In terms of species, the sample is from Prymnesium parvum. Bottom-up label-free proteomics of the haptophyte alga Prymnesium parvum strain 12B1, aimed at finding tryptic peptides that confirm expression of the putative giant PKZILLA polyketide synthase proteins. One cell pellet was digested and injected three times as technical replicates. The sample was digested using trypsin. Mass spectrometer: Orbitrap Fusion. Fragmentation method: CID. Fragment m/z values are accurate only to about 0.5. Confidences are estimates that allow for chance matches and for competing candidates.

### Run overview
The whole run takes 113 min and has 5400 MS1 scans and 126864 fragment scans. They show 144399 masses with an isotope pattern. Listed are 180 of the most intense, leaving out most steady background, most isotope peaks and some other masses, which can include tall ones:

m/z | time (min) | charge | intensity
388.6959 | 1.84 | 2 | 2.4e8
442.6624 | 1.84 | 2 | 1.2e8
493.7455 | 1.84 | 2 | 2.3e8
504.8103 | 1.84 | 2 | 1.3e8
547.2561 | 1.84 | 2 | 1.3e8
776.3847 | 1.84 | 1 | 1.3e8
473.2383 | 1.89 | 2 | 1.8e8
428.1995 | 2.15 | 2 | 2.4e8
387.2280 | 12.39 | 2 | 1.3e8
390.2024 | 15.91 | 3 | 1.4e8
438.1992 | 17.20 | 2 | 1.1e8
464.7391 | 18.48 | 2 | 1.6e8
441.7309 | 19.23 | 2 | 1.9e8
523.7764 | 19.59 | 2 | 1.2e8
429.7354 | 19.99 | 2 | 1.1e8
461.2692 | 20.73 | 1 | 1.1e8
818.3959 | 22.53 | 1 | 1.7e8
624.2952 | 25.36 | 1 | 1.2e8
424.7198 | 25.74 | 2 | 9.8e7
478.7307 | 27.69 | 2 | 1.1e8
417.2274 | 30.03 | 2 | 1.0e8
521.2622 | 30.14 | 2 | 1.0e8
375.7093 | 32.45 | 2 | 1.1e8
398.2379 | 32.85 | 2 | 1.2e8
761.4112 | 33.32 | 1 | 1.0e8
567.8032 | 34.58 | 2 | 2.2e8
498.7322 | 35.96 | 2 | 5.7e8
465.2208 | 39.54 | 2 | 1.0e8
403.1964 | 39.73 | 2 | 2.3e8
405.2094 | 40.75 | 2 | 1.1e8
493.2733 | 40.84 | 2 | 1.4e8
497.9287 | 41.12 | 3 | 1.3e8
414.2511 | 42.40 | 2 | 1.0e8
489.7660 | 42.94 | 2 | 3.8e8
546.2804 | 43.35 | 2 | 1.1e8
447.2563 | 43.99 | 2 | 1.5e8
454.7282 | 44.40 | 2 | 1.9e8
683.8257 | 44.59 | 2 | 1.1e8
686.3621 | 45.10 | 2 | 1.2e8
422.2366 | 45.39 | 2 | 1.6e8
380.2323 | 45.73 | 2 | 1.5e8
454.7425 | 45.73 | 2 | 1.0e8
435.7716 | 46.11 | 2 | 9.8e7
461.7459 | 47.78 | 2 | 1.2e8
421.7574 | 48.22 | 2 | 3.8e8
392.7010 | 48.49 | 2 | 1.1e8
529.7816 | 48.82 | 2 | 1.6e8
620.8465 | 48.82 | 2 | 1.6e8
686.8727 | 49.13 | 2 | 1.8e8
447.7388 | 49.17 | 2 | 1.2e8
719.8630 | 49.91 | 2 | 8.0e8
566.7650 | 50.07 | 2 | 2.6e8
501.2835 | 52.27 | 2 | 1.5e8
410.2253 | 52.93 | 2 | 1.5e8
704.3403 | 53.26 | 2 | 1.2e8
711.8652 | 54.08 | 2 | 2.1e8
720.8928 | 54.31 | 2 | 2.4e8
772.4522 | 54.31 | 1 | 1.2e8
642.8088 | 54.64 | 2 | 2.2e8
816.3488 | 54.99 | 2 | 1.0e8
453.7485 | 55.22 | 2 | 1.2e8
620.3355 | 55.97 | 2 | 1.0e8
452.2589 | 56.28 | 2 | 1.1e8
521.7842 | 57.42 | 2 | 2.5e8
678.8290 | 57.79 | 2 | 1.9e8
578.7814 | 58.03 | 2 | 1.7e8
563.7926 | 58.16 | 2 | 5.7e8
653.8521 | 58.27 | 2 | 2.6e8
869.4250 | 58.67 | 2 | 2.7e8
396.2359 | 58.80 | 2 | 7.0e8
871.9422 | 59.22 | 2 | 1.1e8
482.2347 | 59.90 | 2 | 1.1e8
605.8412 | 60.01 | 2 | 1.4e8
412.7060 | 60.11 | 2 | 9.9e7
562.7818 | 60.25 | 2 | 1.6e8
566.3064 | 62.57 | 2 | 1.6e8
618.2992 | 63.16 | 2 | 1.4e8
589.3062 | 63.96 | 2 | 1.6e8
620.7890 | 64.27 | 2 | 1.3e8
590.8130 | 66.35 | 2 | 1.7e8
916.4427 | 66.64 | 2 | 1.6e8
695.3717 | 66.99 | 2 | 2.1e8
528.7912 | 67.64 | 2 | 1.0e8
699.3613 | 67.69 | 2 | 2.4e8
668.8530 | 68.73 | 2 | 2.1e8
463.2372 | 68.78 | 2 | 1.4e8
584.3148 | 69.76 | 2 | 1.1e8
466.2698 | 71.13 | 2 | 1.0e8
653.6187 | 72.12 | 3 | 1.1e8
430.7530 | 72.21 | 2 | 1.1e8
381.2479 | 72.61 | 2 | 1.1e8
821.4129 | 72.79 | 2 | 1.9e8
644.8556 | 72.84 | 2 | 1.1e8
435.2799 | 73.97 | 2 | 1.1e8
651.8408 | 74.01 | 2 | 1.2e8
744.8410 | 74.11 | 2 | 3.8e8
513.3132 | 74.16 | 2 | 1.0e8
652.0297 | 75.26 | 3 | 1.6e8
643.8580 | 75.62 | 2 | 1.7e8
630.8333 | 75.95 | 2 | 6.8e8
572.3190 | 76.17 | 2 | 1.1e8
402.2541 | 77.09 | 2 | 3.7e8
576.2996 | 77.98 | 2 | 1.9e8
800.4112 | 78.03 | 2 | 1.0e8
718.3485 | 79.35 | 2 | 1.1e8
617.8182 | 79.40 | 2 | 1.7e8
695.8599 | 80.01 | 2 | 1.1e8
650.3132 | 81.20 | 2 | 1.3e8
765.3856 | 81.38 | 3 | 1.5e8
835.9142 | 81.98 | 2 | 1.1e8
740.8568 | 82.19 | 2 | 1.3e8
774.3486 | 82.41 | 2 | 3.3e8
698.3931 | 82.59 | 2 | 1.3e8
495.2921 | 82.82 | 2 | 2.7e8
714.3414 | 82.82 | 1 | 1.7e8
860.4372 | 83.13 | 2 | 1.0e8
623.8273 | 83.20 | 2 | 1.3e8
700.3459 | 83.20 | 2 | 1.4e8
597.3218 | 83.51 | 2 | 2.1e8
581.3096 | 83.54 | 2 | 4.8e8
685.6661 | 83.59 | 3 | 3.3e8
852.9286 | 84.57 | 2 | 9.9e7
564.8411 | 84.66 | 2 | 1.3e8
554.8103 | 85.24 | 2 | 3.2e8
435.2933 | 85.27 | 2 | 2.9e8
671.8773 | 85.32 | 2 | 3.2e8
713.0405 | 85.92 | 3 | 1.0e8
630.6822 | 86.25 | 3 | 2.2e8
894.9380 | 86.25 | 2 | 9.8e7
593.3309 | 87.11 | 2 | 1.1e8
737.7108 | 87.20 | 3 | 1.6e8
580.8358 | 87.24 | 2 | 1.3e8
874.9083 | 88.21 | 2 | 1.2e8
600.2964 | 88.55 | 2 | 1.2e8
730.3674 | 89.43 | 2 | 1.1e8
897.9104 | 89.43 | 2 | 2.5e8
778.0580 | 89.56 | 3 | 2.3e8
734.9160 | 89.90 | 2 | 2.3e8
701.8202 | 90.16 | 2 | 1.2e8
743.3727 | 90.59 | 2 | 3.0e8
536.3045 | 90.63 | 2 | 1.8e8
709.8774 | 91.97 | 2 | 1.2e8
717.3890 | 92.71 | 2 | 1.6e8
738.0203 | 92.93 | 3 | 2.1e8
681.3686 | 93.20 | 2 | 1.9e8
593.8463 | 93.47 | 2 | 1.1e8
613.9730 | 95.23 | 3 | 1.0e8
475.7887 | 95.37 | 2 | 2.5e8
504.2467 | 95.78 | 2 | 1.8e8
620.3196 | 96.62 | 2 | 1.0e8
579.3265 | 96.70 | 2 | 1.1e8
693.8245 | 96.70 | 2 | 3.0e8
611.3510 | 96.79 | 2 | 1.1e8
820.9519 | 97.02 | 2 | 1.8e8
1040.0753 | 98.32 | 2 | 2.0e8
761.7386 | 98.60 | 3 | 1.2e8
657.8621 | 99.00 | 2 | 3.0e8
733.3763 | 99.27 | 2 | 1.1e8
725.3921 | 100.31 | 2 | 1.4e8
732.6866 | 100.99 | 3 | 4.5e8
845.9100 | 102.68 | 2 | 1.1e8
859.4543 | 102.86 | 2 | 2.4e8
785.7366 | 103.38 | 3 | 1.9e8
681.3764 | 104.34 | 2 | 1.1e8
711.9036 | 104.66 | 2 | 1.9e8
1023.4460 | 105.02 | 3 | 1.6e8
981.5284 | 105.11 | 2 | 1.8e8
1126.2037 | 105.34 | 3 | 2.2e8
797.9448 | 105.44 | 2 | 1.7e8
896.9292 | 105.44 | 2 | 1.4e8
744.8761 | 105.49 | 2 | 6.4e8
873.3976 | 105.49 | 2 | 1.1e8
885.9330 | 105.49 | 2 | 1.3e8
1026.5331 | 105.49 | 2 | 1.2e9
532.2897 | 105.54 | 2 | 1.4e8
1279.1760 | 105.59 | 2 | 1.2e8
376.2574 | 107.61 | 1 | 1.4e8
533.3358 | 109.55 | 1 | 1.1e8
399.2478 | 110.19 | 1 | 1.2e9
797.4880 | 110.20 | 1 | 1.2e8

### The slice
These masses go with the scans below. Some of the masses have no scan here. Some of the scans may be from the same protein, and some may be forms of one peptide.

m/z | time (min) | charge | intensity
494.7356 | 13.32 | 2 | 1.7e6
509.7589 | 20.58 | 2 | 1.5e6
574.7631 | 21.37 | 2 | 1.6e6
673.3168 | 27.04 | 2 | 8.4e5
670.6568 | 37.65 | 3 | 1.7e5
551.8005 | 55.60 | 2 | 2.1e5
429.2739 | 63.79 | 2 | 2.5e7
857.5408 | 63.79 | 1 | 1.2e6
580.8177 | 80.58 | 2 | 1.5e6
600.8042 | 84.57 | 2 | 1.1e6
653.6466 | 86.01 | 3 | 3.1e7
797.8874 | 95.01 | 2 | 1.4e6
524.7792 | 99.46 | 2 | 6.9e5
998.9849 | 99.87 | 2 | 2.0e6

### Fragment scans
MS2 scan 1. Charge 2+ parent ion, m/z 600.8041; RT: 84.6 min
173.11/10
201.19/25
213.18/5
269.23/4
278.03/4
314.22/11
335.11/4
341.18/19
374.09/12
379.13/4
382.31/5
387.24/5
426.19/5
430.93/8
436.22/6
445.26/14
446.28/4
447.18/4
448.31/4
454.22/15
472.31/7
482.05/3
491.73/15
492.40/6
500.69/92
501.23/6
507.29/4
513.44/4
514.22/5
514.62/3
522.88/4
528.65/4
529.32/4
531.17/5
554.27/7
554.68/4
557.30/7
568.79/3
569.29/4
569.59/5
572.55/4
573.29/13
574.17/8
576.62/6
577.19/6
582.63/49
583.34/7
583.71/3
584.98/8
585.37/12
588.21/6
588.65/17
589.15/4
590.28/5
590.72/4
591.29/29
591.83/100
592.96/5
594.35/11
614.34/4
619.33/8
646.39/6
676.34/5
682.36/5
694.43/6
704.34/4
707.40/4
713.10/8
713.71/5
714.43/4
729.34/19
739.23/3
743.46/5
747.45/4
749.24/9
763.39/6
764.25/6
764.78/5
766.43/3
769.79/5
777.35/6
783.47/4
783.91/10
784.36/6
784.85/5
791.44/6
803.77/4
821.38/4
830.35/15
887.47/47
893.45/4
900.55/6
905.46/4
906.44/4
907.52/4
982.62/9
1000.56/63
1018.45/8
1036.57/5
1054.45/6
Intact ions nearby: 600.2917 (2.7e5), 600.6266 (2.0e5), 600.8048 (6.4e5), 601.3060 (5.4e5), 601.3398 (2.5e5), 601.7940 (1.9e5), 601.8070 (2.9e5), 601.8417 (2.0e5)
Labelled peaks:
454.22  y(3) +C(+57.02)FK
729.34  y(5) +FQ
830.35  y(6) +T
887.47  y(7) +G
1000.56  y(8) +L
500.69  y(8)^2+
201.19  b(2) +TV
314.22  b(3) +L
472.31  b(5) +GT
619.33  b(6) +F
747.45  b(7) +Q
1054.45  b(9) +C(+57.02)F
436.22  y(3)-H2O
491.73  y(8)-H2O^2+
1036.57  b(9)-H2O
173.11  a(2)
591.83  precursor-H2O^2+
Ranking:
- TVLGTFQC(+57.02)FK, probability 99%
From: Plastid lipid-associated protein/fibrillin conserved domain-containing protein (AB1Y20_021516, A0AB34JIG7)

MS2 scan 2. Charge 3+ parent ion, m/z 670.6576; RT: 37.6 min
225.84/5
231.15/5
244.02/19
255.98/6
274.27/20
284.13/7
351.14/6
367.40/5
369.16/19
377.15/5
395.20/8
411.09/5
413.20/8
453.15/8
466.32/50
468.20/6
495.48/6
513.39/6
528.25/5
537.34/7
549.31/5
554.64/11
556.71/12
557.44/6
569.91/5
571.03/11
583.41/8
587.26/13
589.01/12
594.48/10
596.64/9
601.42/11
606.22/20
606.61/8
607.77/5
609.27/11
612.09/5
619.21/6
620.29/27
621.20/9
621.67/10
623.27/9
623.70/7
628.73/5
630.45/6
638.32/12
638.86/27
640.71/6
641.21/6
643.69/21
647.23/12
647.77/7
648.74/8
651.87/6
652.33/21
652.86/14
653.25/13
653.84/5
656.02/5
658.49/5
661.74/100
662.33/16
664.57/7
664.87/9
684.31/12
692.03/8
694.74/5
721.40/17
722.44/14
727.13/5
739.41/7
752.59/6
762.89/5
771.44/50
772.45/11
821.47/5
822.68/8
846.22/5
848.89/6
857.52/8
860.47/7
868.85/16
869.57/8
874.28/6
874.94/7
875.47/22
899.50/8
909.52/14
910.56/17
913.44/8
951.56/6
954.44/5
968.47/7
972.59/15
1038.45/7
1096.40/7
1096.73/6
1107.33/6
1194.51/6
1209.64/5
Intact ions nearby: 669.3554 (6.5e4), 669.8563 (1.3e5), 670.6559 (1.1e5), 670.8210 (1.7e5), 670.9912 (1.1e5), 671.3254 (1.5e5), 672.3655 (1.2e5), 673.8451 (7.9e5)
Labelled peaks:
274.27  y(2) +VR
587.26  y(5) +PSE
771.44  y(7) +PS
643.69  y(12)^2+
762.89  y(14)^2+ +HT
848.89  y(16)^2+ +TA
913.44  y(17)^2+ +E
647.23  y(18)^3+ +L
623.27  b(6)
620.29  b(12)^2+
868.85  b(17)^2+
909.52  b(18)-H2O^2+
664.87  precursor-H2O^3+
772.45  y(7) M+1
Ranking:
- ALETAHTSAYGHPSPSEVR, probability 90%
From: Hydroxylamine reductase (AB1Y20_016889, A0AB34IBF6)

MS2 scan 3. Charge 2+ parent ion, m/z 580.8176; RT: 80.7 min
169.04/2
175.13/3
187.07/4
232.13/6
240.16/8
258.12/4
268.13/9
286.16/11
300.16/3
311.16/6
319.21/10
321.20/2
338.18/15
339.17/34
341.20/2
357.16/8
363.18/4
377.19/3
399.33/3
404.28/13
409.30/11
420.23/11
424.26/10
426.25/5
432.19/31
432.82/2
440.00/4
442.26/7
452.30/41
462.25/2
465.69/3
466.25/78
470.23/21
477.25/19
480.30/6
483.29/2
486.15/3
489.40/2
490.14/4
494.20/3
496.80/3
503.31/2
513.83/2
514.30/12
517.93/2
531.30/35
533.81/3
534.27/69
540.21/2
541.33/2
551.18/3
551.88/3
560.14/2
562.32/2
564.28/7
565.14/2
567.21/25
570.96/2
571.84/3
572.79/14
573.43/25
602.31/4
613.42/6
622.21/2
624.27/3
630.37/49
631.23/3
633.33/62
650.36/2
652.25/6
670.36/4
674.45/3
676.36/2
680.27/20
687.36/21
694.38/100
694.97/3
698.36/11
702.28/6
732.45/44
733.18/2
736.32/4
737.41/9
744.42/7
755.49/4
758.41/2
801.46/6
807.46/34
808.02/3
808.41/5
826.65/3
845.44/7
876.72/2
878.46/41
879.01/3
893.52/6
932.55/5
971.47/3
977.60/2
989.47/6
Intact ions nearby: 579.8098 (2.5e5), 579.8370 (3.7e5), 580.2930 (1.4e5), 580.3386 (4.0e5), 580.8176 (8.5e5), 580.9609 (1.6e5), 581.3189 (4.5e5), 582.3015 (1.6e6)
Labelled peaks: none
Ranking: unknown

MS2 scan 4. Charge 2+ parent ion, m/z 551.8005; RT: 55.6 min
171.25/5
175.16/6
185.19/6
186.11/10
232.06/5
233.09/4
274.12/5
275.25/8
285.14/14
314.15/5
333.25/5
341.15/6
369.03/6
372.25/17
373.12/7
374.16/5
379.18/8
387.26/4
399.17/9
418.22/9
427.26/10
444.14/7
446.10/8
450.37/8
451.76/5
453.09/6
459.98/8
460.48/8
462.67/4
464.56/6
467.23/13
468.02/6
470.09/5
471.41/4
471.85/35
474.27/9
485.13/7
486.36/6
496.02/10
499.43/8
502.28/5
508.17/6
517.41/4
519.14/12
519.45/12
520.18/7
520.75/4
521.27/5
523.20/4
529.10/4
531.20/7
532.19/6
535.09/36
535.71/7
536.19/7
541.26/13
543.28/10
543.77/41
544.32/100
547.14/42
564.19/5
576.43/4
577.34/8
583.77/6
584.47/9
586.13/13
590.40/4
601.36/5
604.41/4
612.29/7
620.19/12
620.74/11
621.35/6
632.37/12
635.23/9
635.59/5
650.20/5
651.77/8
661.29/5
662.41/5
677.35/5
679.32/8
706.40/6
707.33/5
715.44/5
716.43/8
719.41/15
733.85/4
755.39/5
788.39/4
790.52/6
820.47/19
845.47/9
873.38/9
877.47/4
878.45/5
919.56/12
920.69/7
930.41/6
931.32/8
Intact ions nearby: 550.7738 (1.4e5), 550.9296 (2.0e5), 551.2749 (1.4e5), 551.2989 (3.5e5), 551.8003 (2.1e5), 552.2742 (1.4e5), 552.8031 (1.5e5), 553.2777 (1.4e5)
Labelled peaks: none
Ranking: none found

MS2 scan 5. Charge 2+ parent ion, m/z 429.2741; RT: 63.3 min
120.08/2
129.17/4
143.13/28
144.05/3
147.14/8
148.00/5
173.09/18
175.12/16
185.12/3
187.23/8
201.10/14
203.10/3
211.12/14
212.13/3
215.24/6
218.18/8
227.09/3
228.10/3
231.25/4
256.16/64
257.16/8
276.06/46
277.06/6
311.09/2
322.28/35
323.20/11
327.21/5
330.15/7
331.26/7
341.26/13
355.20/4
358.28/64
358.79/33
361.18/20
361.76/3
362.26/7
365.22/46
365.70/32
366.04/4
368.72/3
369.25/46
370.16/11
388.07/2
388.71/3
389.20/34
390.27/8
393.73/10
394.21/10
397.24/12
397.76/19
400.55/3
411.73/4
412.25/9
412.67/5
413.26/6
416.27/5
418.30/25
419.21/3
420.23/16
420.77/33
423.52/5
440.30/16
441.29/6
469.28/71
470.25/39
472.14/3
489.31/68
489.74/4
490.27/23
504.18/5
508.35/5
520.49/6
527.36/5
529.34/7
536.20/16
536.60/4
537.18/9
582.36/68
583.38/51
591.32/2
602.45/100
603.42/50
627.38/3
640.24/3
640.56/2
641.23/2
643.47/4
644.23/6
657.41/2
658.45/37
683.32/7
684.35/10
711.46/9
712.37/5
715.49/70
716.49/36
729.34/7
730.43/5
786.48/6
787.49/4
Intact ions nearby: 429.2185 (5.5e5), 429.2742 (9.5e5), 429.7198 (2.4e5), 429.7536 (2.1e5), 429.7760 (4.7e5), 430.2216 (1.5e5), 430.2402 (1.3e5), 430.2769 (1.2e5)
Labelled peaks:
147.14  y(1) +K
218.18  y(2) +A
331.26  y(3) +L
418.30  y(4) +S
489.31  y(5) +A
602.45  y(6) +L
715.49  y(7) +I
358.28  y(7)^2+
786.48  y(8) +A
393.73  y(8)^2+
143.13  b(2) +AA
256.16  b(3) +I
369.25  b(4) +L
440.30  b(5) +A
527.36  b(6) +S
711.46  b(8) +LA
201.10  y(2)-NH3
341.26  a(4)
420.23  precursor-H2O^2+
370.16  b(4) M+1
419.21  y(4) M+1
441.29  b(5) M+1
603.42  y(6) M+1
712.37  b(8) M+1
716.49  y(7) M+1
Ranking:
- AAILASLAK, probability 99%
From: Aminotransferase class I/classII large domain-containing protein (AB1Y20_003887, A0AB34J8B1)

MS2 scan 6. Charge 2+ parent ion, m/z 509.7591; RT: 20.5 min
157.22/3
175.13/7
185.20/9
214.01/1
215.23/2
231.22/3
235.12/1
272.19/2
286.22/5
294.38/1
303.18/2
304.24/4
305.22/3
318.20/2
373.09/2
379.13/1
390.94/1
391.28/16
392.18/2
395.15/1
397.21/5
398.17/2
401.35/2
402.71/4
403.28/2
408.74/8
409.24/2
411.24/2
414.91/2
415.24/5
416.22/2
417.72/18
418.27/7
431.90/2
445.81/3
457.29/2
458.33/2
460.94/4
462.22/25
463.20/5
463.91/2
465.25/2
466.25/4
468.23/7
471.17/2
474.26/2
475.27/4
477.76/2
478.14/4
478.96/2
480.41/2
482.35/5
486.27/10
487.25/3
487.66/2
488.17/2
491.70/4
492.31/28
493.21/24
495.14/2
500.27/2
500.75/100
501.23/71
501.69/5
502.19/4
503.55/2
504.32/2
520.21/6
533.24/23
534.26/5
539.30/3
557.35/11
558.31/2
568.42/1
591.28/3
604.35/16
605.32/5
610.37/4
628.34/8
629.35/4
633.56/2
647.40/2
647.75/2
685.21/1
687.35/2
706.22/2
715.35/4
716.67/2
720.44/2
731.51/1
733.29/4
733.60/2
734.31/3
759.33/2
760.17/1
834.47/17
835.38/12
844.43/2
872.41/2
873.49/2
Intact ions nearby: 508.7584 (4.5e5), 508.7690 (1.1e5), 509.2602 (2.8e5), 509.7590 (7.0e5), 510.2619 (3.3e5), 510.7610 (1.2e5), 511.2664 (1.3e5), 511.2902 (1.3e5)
Labelled peaks:
175.13  y(1) +R
304.24  y(2) +E
391.28  y(3) +S
462.22  y(4) +A
533.24  y(5) +A
604.35  y(6) +A
733.29  y(7) +E
834.47  y(8) +T
417.72  y(8)^2+
185.20  b(2) +LA
415.24  b(4) +TE
486.27  b(5) +A
557.35  b(6) +A
628.34  b(7) +A
408.74  y(8)-H2O^2+
397.21  b(4)-H2O
468.23  b(5)-H2O
539.30  b(6)-H2O
610.37  b(7)-H2O
458.33  a(5)
687.35  a(8)
500.75  precursor-H2O^2+
392.18  y(3) M+1
398.17  b(4)-H2O M+1
416.22  b(4) M+1
463.20  y(4) M+1
487.25  b(5) M+1
534.26  y(5) M+1
558.31  b(6) M+1
605.32  y(6) M+1
629.35  b(7) M+1
Ranking:
- LATEAAASER, probability 99%
From: Plastid lipid-associated protein/fibrillin conserved domain-containing protein (AB1Y20_021516, A0AB34JIG7)

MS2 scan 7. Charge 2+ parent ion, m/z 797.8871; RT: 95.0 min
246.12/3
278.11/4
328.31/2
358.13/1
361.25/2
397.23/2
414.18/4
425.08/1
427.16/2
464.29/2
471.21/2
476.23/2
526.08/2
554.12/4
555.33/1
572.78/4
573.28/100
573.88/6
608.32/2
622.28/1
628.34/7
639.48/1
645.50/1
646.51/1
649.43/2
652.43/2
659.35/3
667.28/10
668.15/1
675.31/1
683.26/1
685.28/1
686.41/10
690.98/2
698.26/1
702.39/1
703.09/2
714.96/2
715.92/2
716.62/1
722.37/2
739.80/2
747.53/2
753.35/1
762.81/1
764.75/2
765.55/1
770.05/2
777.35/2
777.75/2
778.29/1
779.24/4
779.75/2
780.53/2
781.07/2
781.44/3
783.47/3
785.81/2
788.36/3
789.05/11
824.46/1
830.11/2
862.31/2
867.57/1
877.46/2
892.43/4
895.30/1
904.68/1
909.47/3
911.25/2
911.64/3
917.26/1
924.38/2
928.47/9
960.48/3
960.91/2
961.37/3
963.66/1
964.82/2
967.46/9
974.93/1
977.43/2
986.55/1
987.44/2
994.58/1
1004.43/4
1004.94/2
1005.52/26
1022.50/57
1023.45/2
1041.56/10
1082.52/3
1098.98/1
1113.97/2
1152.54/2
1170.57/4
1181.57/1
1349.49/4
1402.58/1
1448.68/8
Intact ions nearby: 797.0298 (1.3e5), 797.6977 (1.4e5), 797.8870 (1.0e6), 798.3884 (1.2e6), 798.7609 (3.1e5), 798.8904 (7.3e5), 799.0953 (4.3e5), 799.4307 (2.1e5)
Labelled peaks:
246.12  y(2) +VK
573.28  y(5) +PDD
686.41  y(6) +I
928.47  y(8) +QN
1041.56  y(9) +L
1170.57  y(10) +E
659.35  y(11)^2+ +F
278.11  b(3) +GGY
554.12  b(5) +FE
667.28  b(6) +L
909.47  b(8) +QN
1022.50  b(9) +I
1349.49  b(12) +PDD
1448.68  b(13) +V
783.47  y(7)-NH3
649.43  b(6)-H2O
892.43  b(8)-NH3
1004.43  b(9)-H2O
1005.52  b(9)-NH3
789.05  precursor-H2O^2+
668.15  b(6) M+1
Ranking:
- GGYFELQNIPDDVK, probability 99%
From: Aminotransferase class I/classII large domain-containing protein (AB1Y20_003887, A0AB34J8B1)

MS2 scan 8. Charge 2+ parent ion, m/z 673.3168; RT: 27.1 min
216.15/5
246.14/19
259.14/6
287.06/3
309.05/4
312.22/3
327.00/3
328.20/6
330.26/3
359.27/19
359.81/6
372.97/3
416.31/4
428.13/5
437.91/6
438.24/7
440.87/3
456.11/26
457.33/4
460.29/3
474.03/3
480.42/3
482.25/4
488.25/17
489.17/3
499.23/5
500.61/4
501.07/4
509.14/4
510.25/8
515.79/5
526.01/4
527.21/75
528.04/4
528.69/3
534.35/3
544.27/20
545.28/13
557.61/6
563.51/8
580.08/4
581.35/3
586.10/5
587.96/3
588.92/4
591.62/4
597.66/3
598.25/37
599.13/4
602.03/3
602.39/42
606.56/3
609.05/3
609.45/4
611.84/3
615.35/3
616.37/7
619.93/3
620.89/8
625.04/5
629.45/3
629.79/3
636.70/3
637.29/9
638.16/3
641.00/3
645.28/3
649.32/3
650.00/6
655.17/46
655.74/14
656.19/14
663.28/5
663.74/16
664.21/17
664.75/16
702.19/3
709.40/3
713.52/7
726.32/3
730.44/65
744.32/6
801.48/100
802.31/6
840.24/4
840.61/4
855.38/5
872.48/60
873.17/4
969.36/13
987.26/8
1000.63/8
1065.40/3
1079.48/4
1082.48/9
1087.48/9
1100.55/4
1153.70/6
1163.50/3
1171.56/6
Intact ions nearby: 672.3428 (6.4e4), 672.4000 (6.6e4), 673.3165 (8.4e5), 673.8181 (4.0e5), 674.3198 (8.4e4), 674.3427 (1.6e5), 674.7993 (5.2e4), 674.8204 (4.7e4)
Labelled peaks:
246.14  y(2) +AR
359.27  y(3) +I
488.25  y(4) +E
602.39  y(5) +N
730.44  y(6) +Q
801.48  y(7) +A
872.48  y(8) +A
1000.63  y(9) +Q
1087.48  y(10) +S
544.27  y(10)^2+
259.14  b(2) +EE
545.28  b(5) +SQA
616.37  b(6) +A
744.32  b(7) +Q
1100.55  b(10) +NEI
1171.56  b(11) +A
328.20  b(3)-H2O
456.11  b(4)-H2O
527.21  b(5)-H2O
598.25  b(6)-H2O
726.32  b(7)-H2O
969.36  b(9)-H2O
1082.48  b(10)-H2O
664.21  precursor-H2O^2+
489.17  y(4) M+1
528.04  b(5)-H2O M+1
599.13  b(6)-H2O M+1
802.31  y(7) M+1
Ranking:
- EESQAAQNEIAR, probability 99%
From: Plastid lipid-associated protein/fibrillin conserved domain-containing protein (AB1Y20_021516, A0AB34JIG7)

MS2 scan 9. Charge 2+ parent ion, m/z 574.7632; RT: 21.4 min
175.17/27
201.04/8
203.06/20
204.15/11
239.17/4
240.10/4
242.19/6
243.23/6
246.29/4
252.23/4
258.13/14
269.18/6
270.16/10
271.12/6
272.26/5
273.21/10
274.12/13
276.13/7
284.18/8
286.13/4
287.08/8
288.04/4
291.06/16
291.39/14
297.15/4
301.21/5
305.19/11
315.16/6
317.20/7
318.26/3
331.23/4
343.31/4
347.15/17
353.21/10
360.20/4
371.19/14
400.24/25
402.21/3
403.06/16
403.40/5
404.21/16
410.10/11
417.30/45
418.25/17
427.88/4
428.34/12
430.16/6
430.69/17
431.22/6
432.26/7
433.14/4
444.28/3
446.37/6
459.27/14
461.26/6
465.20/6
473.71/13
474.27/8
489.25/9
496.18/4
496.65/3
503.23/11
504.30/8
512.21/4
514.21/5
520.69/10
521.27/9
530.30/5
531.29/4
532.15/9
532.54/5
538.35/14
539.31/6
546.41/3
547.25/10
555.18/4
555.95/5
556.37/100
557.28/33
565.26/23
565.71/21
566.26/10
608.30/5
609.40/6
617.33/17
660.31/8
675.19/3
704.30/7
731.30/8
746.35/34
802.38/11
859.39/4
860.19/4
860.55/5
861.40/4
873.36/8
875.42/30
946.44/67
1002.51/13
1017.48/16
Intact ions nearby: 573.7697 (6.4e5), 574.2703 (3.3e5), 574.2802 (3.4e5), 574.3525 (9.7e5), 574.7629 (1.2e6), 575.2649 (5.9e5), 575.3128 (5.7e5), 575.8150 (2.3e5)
Labelled peaks:
276.13  y(2) +EK
347.15  y(3) +A
418.25  y(4) +A
489.25  y(5) +A
617.33  y(6) +Q
746.35  y(7) +E
875.42  y(8) +E
946.44  y(9) +A
473.71  y(9)^2+
1017.48  y(10) +A
203.06  b(2) +MA
274.12  b(3) +A
403.06  b(4) +E
532.15  b(5) +E
660.31  b(6) +Q
731.30  b(7) +A
802.38  b(8) +A
873.36  b(9) +A
1002.51  b(10) +E
258.13  y(2)-H2O
400.24  y(4)-H2O
514.21  b(5)-H2O
175.17  a(2)
565.71  precursor-H2O^2+
Ranking:
- MAAEEQAAAEK, probability 99%
From: Plastid lipid-associated protein/fibrillin conserved domain-containing protein (AB1Y20_021516, A0AB34JIG7)

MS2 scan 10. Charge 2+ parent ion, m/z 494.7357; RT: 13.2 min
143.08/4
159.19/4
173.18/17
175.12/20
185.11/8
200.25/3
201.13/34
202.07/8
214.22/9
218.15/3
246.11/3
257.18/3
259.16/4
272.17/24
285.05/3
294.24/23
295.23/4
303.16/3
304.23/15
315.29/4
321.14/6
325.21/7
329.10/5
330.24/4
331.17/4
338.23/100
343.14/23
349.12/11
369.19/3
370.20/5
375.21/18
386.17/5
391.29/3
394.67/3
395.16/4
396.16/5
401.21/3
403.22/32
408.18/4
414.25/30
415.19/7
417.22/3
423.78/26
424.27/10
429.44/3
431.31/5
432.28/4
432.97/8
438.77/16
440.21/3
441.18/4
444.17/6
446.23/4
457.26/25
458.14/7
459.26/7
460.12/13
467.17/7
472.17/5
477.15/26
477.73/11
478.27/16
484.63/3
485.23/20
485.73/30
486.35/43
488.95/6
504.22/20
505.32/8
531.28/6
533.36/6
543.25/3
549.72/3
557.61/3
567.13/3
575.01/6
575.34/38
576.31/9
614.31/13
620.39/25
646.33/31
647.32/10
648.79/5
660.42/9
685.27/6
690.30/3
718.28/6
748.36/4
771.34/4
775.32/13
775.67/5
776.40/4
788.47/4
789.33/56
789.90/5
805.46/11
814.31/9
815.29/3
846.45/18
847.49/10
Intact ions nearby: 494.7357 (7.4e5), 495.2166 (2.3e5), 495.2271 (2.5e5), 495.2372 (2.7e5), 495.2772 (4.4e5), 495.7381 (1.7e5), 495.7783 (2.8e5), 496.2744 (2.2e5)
Labelled peaks:
175.12  y(1) +R
304.23  y(2) +E
375.21  y(3) +A
504.22  y(4) +E
575.34  y(5) +A
646.33  y(6) +A
775.32  y(7) +E
846.45  y(8) +A
423.78  y(8)^2+
143.08  b(2) +AA
214.22  b(3) +A
343.14  b(4) +E
414.25  b(5) +A
485.23  b(6) +A
614.31  b(7) +E
685.27  b(8) +A
814.31  b(9) +E
325.21  b(4)-H2O
396.16  b(5)-H2O
457.26  a(6)
485.73  precursor-H2O^2+
415.19  b(5) M+1
505.32  y(4) M+1
576.31  y(5) M+1
647.32  y(6) M+1
815.29  b(9) M+1
847.49  y(8) M+1
Ranking:
- AAAEAAEAER, probability 99%
From: Plastid lipid-associated protein/fibrillin conserved domain-containing protein (AB1Y20_021516, A0AB34JIG7)

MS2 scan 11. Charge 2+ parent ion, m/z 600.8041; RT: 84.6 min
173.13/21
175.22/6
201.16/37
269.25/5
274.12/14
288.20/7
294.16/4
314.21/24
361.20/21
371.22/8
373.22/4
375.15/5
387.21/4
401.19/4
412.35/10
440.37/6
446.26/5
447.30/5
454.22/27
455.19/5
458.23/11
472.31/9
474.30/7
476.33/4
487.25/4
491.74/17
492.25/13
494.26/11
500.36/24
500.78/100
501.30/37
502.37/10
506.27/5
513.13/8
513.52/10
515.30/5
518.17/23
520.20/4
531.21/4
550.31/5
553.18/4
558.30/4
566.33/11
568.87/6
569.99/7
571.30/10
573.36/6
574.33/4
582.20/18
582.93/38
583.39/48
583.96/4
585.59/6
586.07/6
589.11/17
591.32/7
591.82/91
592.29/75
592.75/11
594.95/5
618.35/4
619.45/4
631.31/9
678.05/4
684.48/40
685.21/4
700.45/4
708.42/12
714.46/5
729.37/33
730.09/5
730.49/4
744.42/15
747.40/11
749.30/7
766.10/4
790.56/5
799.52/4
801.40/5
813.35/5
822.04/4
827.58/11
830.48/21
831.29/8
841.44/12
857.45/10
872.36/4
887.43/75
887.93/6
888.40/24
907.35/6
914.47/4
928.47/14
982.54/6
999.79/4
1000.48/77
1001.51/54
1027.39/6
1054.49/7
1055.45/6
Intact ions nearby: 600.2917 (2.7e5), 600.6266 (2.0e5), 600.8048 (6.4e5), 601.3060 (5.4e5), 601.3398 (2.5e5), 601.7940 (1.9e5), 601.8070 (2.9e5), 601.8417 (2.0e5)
The same precursor as scan 1 and at about the same time. The peaks in common include scan 1's b(7), b(9), y(3), y(5), y(6), y(7), y(8) and y(8)^2+.
Labelled peaks:
294.16  y(2) +FK
454.22  y(3) +C(+57.02)
582.20  y(4) +Q
729.37  y(5) +F
830.48  y(6) +T
887.43  y(7) +G
1000.48  y(8) +L
500.78  y(8)^2+
550.31  y(9)^2+ +V
201.16  b(2) +TV
314.21  b(3) +L
371.22  b(4) +G
472.31  b(5) +T
619.45  b(6) +F
747.40  b(7) +Q
907.35  b(8) +C(+57.02)
1054.49  b(9) +F
813.35  y(6)-NH3
982.54  y(8)-H2O
173.13  a(2)
591.82  precursor-H2O^2+
455.19  y(3) M+1
831.29  y(6) M+1
1001.51  y(8) M+1
1055.45  b(9) M+1
Ranking:
- TVLGTFQC(+57.02)FK, probability 99%
From: Plastid lipid-associated protein/fibrillin conserved domain-containing protein (AB1Y20_021516, A0AB34JIG7)

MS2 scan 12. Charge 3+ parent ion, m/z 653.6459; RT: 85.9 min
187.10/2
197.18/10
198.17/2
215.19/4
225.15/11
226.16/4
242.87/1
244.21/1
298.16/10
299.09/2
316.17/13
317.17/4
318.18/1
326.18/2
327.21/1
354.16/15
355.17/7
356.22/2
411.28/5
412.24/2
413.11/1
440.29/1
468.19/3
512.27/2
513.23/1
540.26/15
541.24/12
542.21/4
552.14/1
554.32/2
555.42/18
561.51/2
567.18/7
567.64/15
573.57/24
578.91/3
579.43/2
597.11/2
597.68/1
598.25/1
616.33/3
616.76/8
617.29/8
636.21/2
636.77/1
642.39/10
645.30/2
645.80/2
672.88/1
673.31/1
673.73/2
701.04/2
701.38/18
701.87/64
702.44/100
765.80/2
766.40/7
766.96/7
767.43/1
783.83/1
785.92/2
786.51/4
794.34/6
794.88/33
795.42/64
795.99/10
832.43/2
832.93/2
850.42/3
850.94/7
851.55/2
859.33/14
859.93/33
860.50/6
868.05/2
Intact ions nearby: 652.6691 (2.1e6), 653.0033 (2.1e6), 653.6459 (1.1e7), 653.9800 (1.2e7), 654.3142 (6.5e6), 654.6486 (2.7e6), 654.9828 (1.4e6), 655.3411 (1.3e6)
Labelled peaks: none
Ranking: unknown

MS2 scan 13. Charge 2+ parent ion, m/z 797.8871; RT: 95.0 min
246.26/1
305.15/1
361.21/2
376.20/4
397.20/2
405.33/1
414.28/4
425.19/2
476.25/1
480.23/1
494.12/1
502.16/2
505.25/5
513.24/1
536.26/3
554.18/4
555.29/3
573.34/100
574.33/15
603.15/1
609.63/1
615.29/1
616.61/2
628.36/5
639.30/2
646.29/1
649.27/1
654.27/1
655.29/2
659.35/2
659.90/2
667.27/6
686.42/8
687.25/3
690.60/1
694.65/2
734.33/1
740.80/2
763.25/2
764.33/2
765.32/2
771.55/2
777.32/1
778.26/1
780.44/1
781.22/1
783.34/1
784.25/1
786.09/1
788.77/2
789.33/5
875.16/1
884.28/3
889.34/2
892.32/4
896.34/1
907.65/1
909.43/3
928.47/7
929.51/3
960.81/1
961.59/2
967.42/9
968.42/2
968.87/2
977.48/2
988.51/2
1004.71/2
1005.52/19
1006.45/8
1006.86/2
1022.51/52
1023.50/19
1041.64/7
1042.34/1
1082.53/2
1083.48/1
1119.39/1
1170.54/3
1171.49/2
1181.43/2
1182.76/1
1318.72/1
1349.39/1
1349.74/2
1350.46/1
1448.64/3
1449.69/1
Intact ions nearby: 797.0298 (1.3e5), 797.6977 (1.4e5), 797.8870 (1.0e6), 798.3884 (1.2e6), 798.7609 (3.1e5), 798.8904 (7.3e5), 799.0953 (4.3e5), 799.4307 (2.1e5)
The same precursor as scan 7 and at about the same time. The peaks in common include scan 7's b(8), b(9), b(13), y(5), y(6), y(8), y(9) and y(10).
Labelled peaks:
361.21  y(3) +DVK
573.34  y(5) +PD
686.42  y(6) +I
928.47  y(8) +QN
1041.64  y(9) +L
1170.54  y(10) +E
554.18  b(5)
667.27  b(6) +L
909.43  b(8) +QN
1022.51  b(9) +I
1448.64  b(13)
536.26  b(5)-H2O
892.32  b(8)-NH3
1005.52  b(9)-NH3
574.33  y(5) M+1
687.25  y(6) M+1
929.51  y(8) M+1
1006.45  b(9)-NH3 M+1
1171.49  y(10) M+1
1449.69  b(13) M+1
Ranking:
- GGYFELQNIPDDVK, probability 99%
From: Aminotransferase class I/classII large domain-containing protein (AB1Y20_003887, A0AB34J8B1)

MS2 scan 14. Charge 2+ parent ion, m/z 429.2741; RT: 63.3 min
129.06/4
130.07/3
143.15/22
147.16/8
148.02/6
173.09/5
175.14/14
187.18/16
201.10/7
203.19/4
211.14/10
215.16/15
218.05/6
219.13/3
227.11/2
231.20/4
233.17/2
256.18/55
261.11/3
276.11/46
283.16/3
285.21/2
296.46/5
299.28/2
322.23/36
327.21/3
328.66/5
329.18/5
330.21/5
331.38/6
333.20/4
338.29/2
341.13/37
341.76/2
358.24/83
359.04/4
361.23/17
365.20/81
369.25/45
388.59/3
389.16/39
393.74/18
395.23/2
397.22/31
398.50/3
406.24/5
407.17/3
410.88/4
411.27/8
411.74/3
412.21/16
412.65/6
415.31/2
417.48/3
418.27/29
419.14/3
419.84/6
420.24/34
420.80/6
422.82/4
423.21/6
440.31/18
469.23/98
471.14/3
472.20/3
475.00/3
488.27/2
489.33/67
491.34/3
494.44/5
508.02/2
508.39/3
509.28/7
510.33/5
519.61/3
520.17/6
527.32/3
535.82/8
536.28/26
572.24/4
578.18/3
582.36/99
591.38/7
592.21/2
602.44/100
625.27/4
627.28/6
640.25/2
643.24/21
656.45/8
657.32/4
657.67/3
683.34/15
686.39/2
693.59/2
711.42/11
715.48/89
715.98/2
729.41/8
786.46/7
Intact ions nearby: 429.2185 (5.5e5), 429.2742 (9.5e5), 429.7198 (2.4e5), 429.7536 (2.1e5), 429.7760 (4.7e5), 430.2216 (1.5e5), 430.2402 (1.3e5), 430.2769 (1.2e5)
Same precursor as scan 5 and at about the same time. Shared peaks include scan 5's y(1), y(4), y(5), y(6), y(7), y(7)^2+, y(8) and y(8)^2+.
Labelled peaks:
147.16  y(1) +K
418.27  y(4) +SLA
489.33  y(5) +A
602.44  y(6) +L
715.48  y(7) +I
358.24  y(7)^2+
786.46  y(8) +A
393.74  y(8)^2+
143.15  b(2) +AA
256.18  b(3) +I
369.25  b(4) +L
440.31  b(5) +A
527.32  b(6) +S
711.42  b(8) +LA
420.24  precursor-H2O^2+
419.14  y(4) M+1
Ranking:
- AAILASLAK, probability 99%
From: Aminotransferase class I/classII large domain-containing protein (AB1Y20_003887, A0AB34J8B1)

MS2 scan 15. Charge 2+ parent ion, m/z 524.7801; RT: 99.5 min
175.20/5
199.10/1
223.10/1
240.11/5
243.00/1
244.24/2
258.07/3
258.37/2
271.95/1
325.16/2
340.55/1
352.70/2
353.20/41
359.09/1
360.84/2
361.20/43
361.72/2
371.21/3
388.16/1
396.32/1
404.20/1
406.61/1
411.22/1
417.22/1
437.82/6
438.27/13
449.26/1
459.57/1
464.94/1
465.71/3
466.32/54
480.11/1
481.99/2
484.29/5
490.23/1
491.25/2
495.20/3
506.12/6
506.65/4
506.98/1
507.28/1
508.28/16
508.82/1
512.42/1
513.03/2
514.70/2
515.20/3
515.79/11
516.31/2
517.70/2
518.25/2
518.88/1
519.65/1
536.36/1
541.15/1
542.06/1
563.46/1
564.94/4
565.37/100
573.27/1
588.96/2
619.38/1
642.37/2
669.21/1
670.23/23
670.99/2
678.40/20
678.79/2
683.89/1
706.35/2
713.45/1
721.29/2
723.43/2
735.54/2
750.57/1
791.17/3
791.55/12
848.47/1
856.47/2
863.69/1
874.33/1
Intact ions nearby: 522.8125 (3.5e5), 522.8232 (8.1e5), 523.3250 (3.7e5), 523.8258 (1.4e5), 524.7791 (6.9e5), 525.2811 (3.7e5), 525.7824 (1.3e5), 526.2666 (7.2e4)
Labelled peaks:
175.20  y(1) +R
361.20  y(2) +W
508.28  y(3) +F
565.37  y(4) +G
678.40  y(5) +L
791.55  y(6) +L
258.07  b(2) +EQ
371.21  b(3) +L
484.29  b(4) +L
491.25  y(3)-NH3
240.11  b(2)-H2O
353.20  b(3)-H2O
466.32  b(4)-H2O
670.23  b(6)-H2O
856.47  b(7)-H2O
515.79  precursor-H2O^2+
Ranking:
- EQLLGFWR, probability 99%
From: Plastid lipid-associated protein/fibrillin conserved domain-containing protein (AB1Y20_021516, A0AB34JIG7)

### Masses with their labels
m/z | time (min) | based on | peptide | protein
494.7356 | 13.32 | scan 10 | AAAEAAEAER | Plastid lipid-associated protein/fibrillin conserved domain-containing protein (A0AB34JIG7)
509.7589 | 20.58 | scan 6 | LATEAAASER | Plastid lipid-associated protein/fibrillin conserved domain-containing protein (A0AB34JIG7)
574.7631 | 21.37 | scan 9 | MAAEEQAAAEK | Plastid lipid-associated protein/fibrillin conserved domain-containing protein (A0AB34JIG7)
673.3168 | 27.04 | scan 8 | EESQAAQNEIAR | Plastid lipid-associated protein/fibrillin conserved domain-containing protein (A0AB34JIG7)
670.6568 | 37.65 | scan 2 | ALETAHTSAYGHPSPSEVR | Hydroxylamine reductase (A0AB34IBF6)
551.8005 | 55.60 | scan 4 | unknown | -
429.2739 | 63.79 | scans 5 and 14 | AAILASLAK | Aminotransferase class I/classII large domain-containing protein (A0AB34J8B1)
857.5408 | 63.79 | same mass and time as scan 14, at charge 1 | AAILASLAK | Aminotransferase class I/classII large domain-containing protein (A0AB34J8B1)
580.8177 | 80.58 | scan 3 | unknown | -
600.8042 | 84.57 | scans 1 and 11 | TVLGTFQC(+57.02)FK | Plastid lipid-associated protein/fibrillin conserved domain-containing protein (A0AB34JIG7)
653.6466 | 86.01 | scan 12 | unknown | -
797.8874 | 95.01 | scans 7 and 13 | GGYFELQNIPDDVK | Aminotransferase class I/classII large domain-containing protein (A0AB34J8B1)
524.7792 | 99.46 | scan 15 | EQLLGFWR | Plastid lipid-associated protein/fibrillin conserved domain-containing protein (A0AB34JIG7)
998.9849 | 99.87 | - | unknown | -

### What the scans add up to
- Scans 1, 6, 8, 9, 10, 11 and 15: 6 peptides of Plastid lipid-associated protein/fibrillin conserved domain-containing protein (AB1Y20_021516, A0AB34JIG7). These scans cover residues 118-127, 188-198, 268-277, 362-369, 393-402 and 501-512 of its 557 residues.
- Scans 5, 7, 13 and 14: 2 peptides of Aminotransferase class I/classII large domain-containing protein (AB1Y20_003887, A0AB34J8B1). These scans cover residues 350-363 and 406-414 of its 522 residues.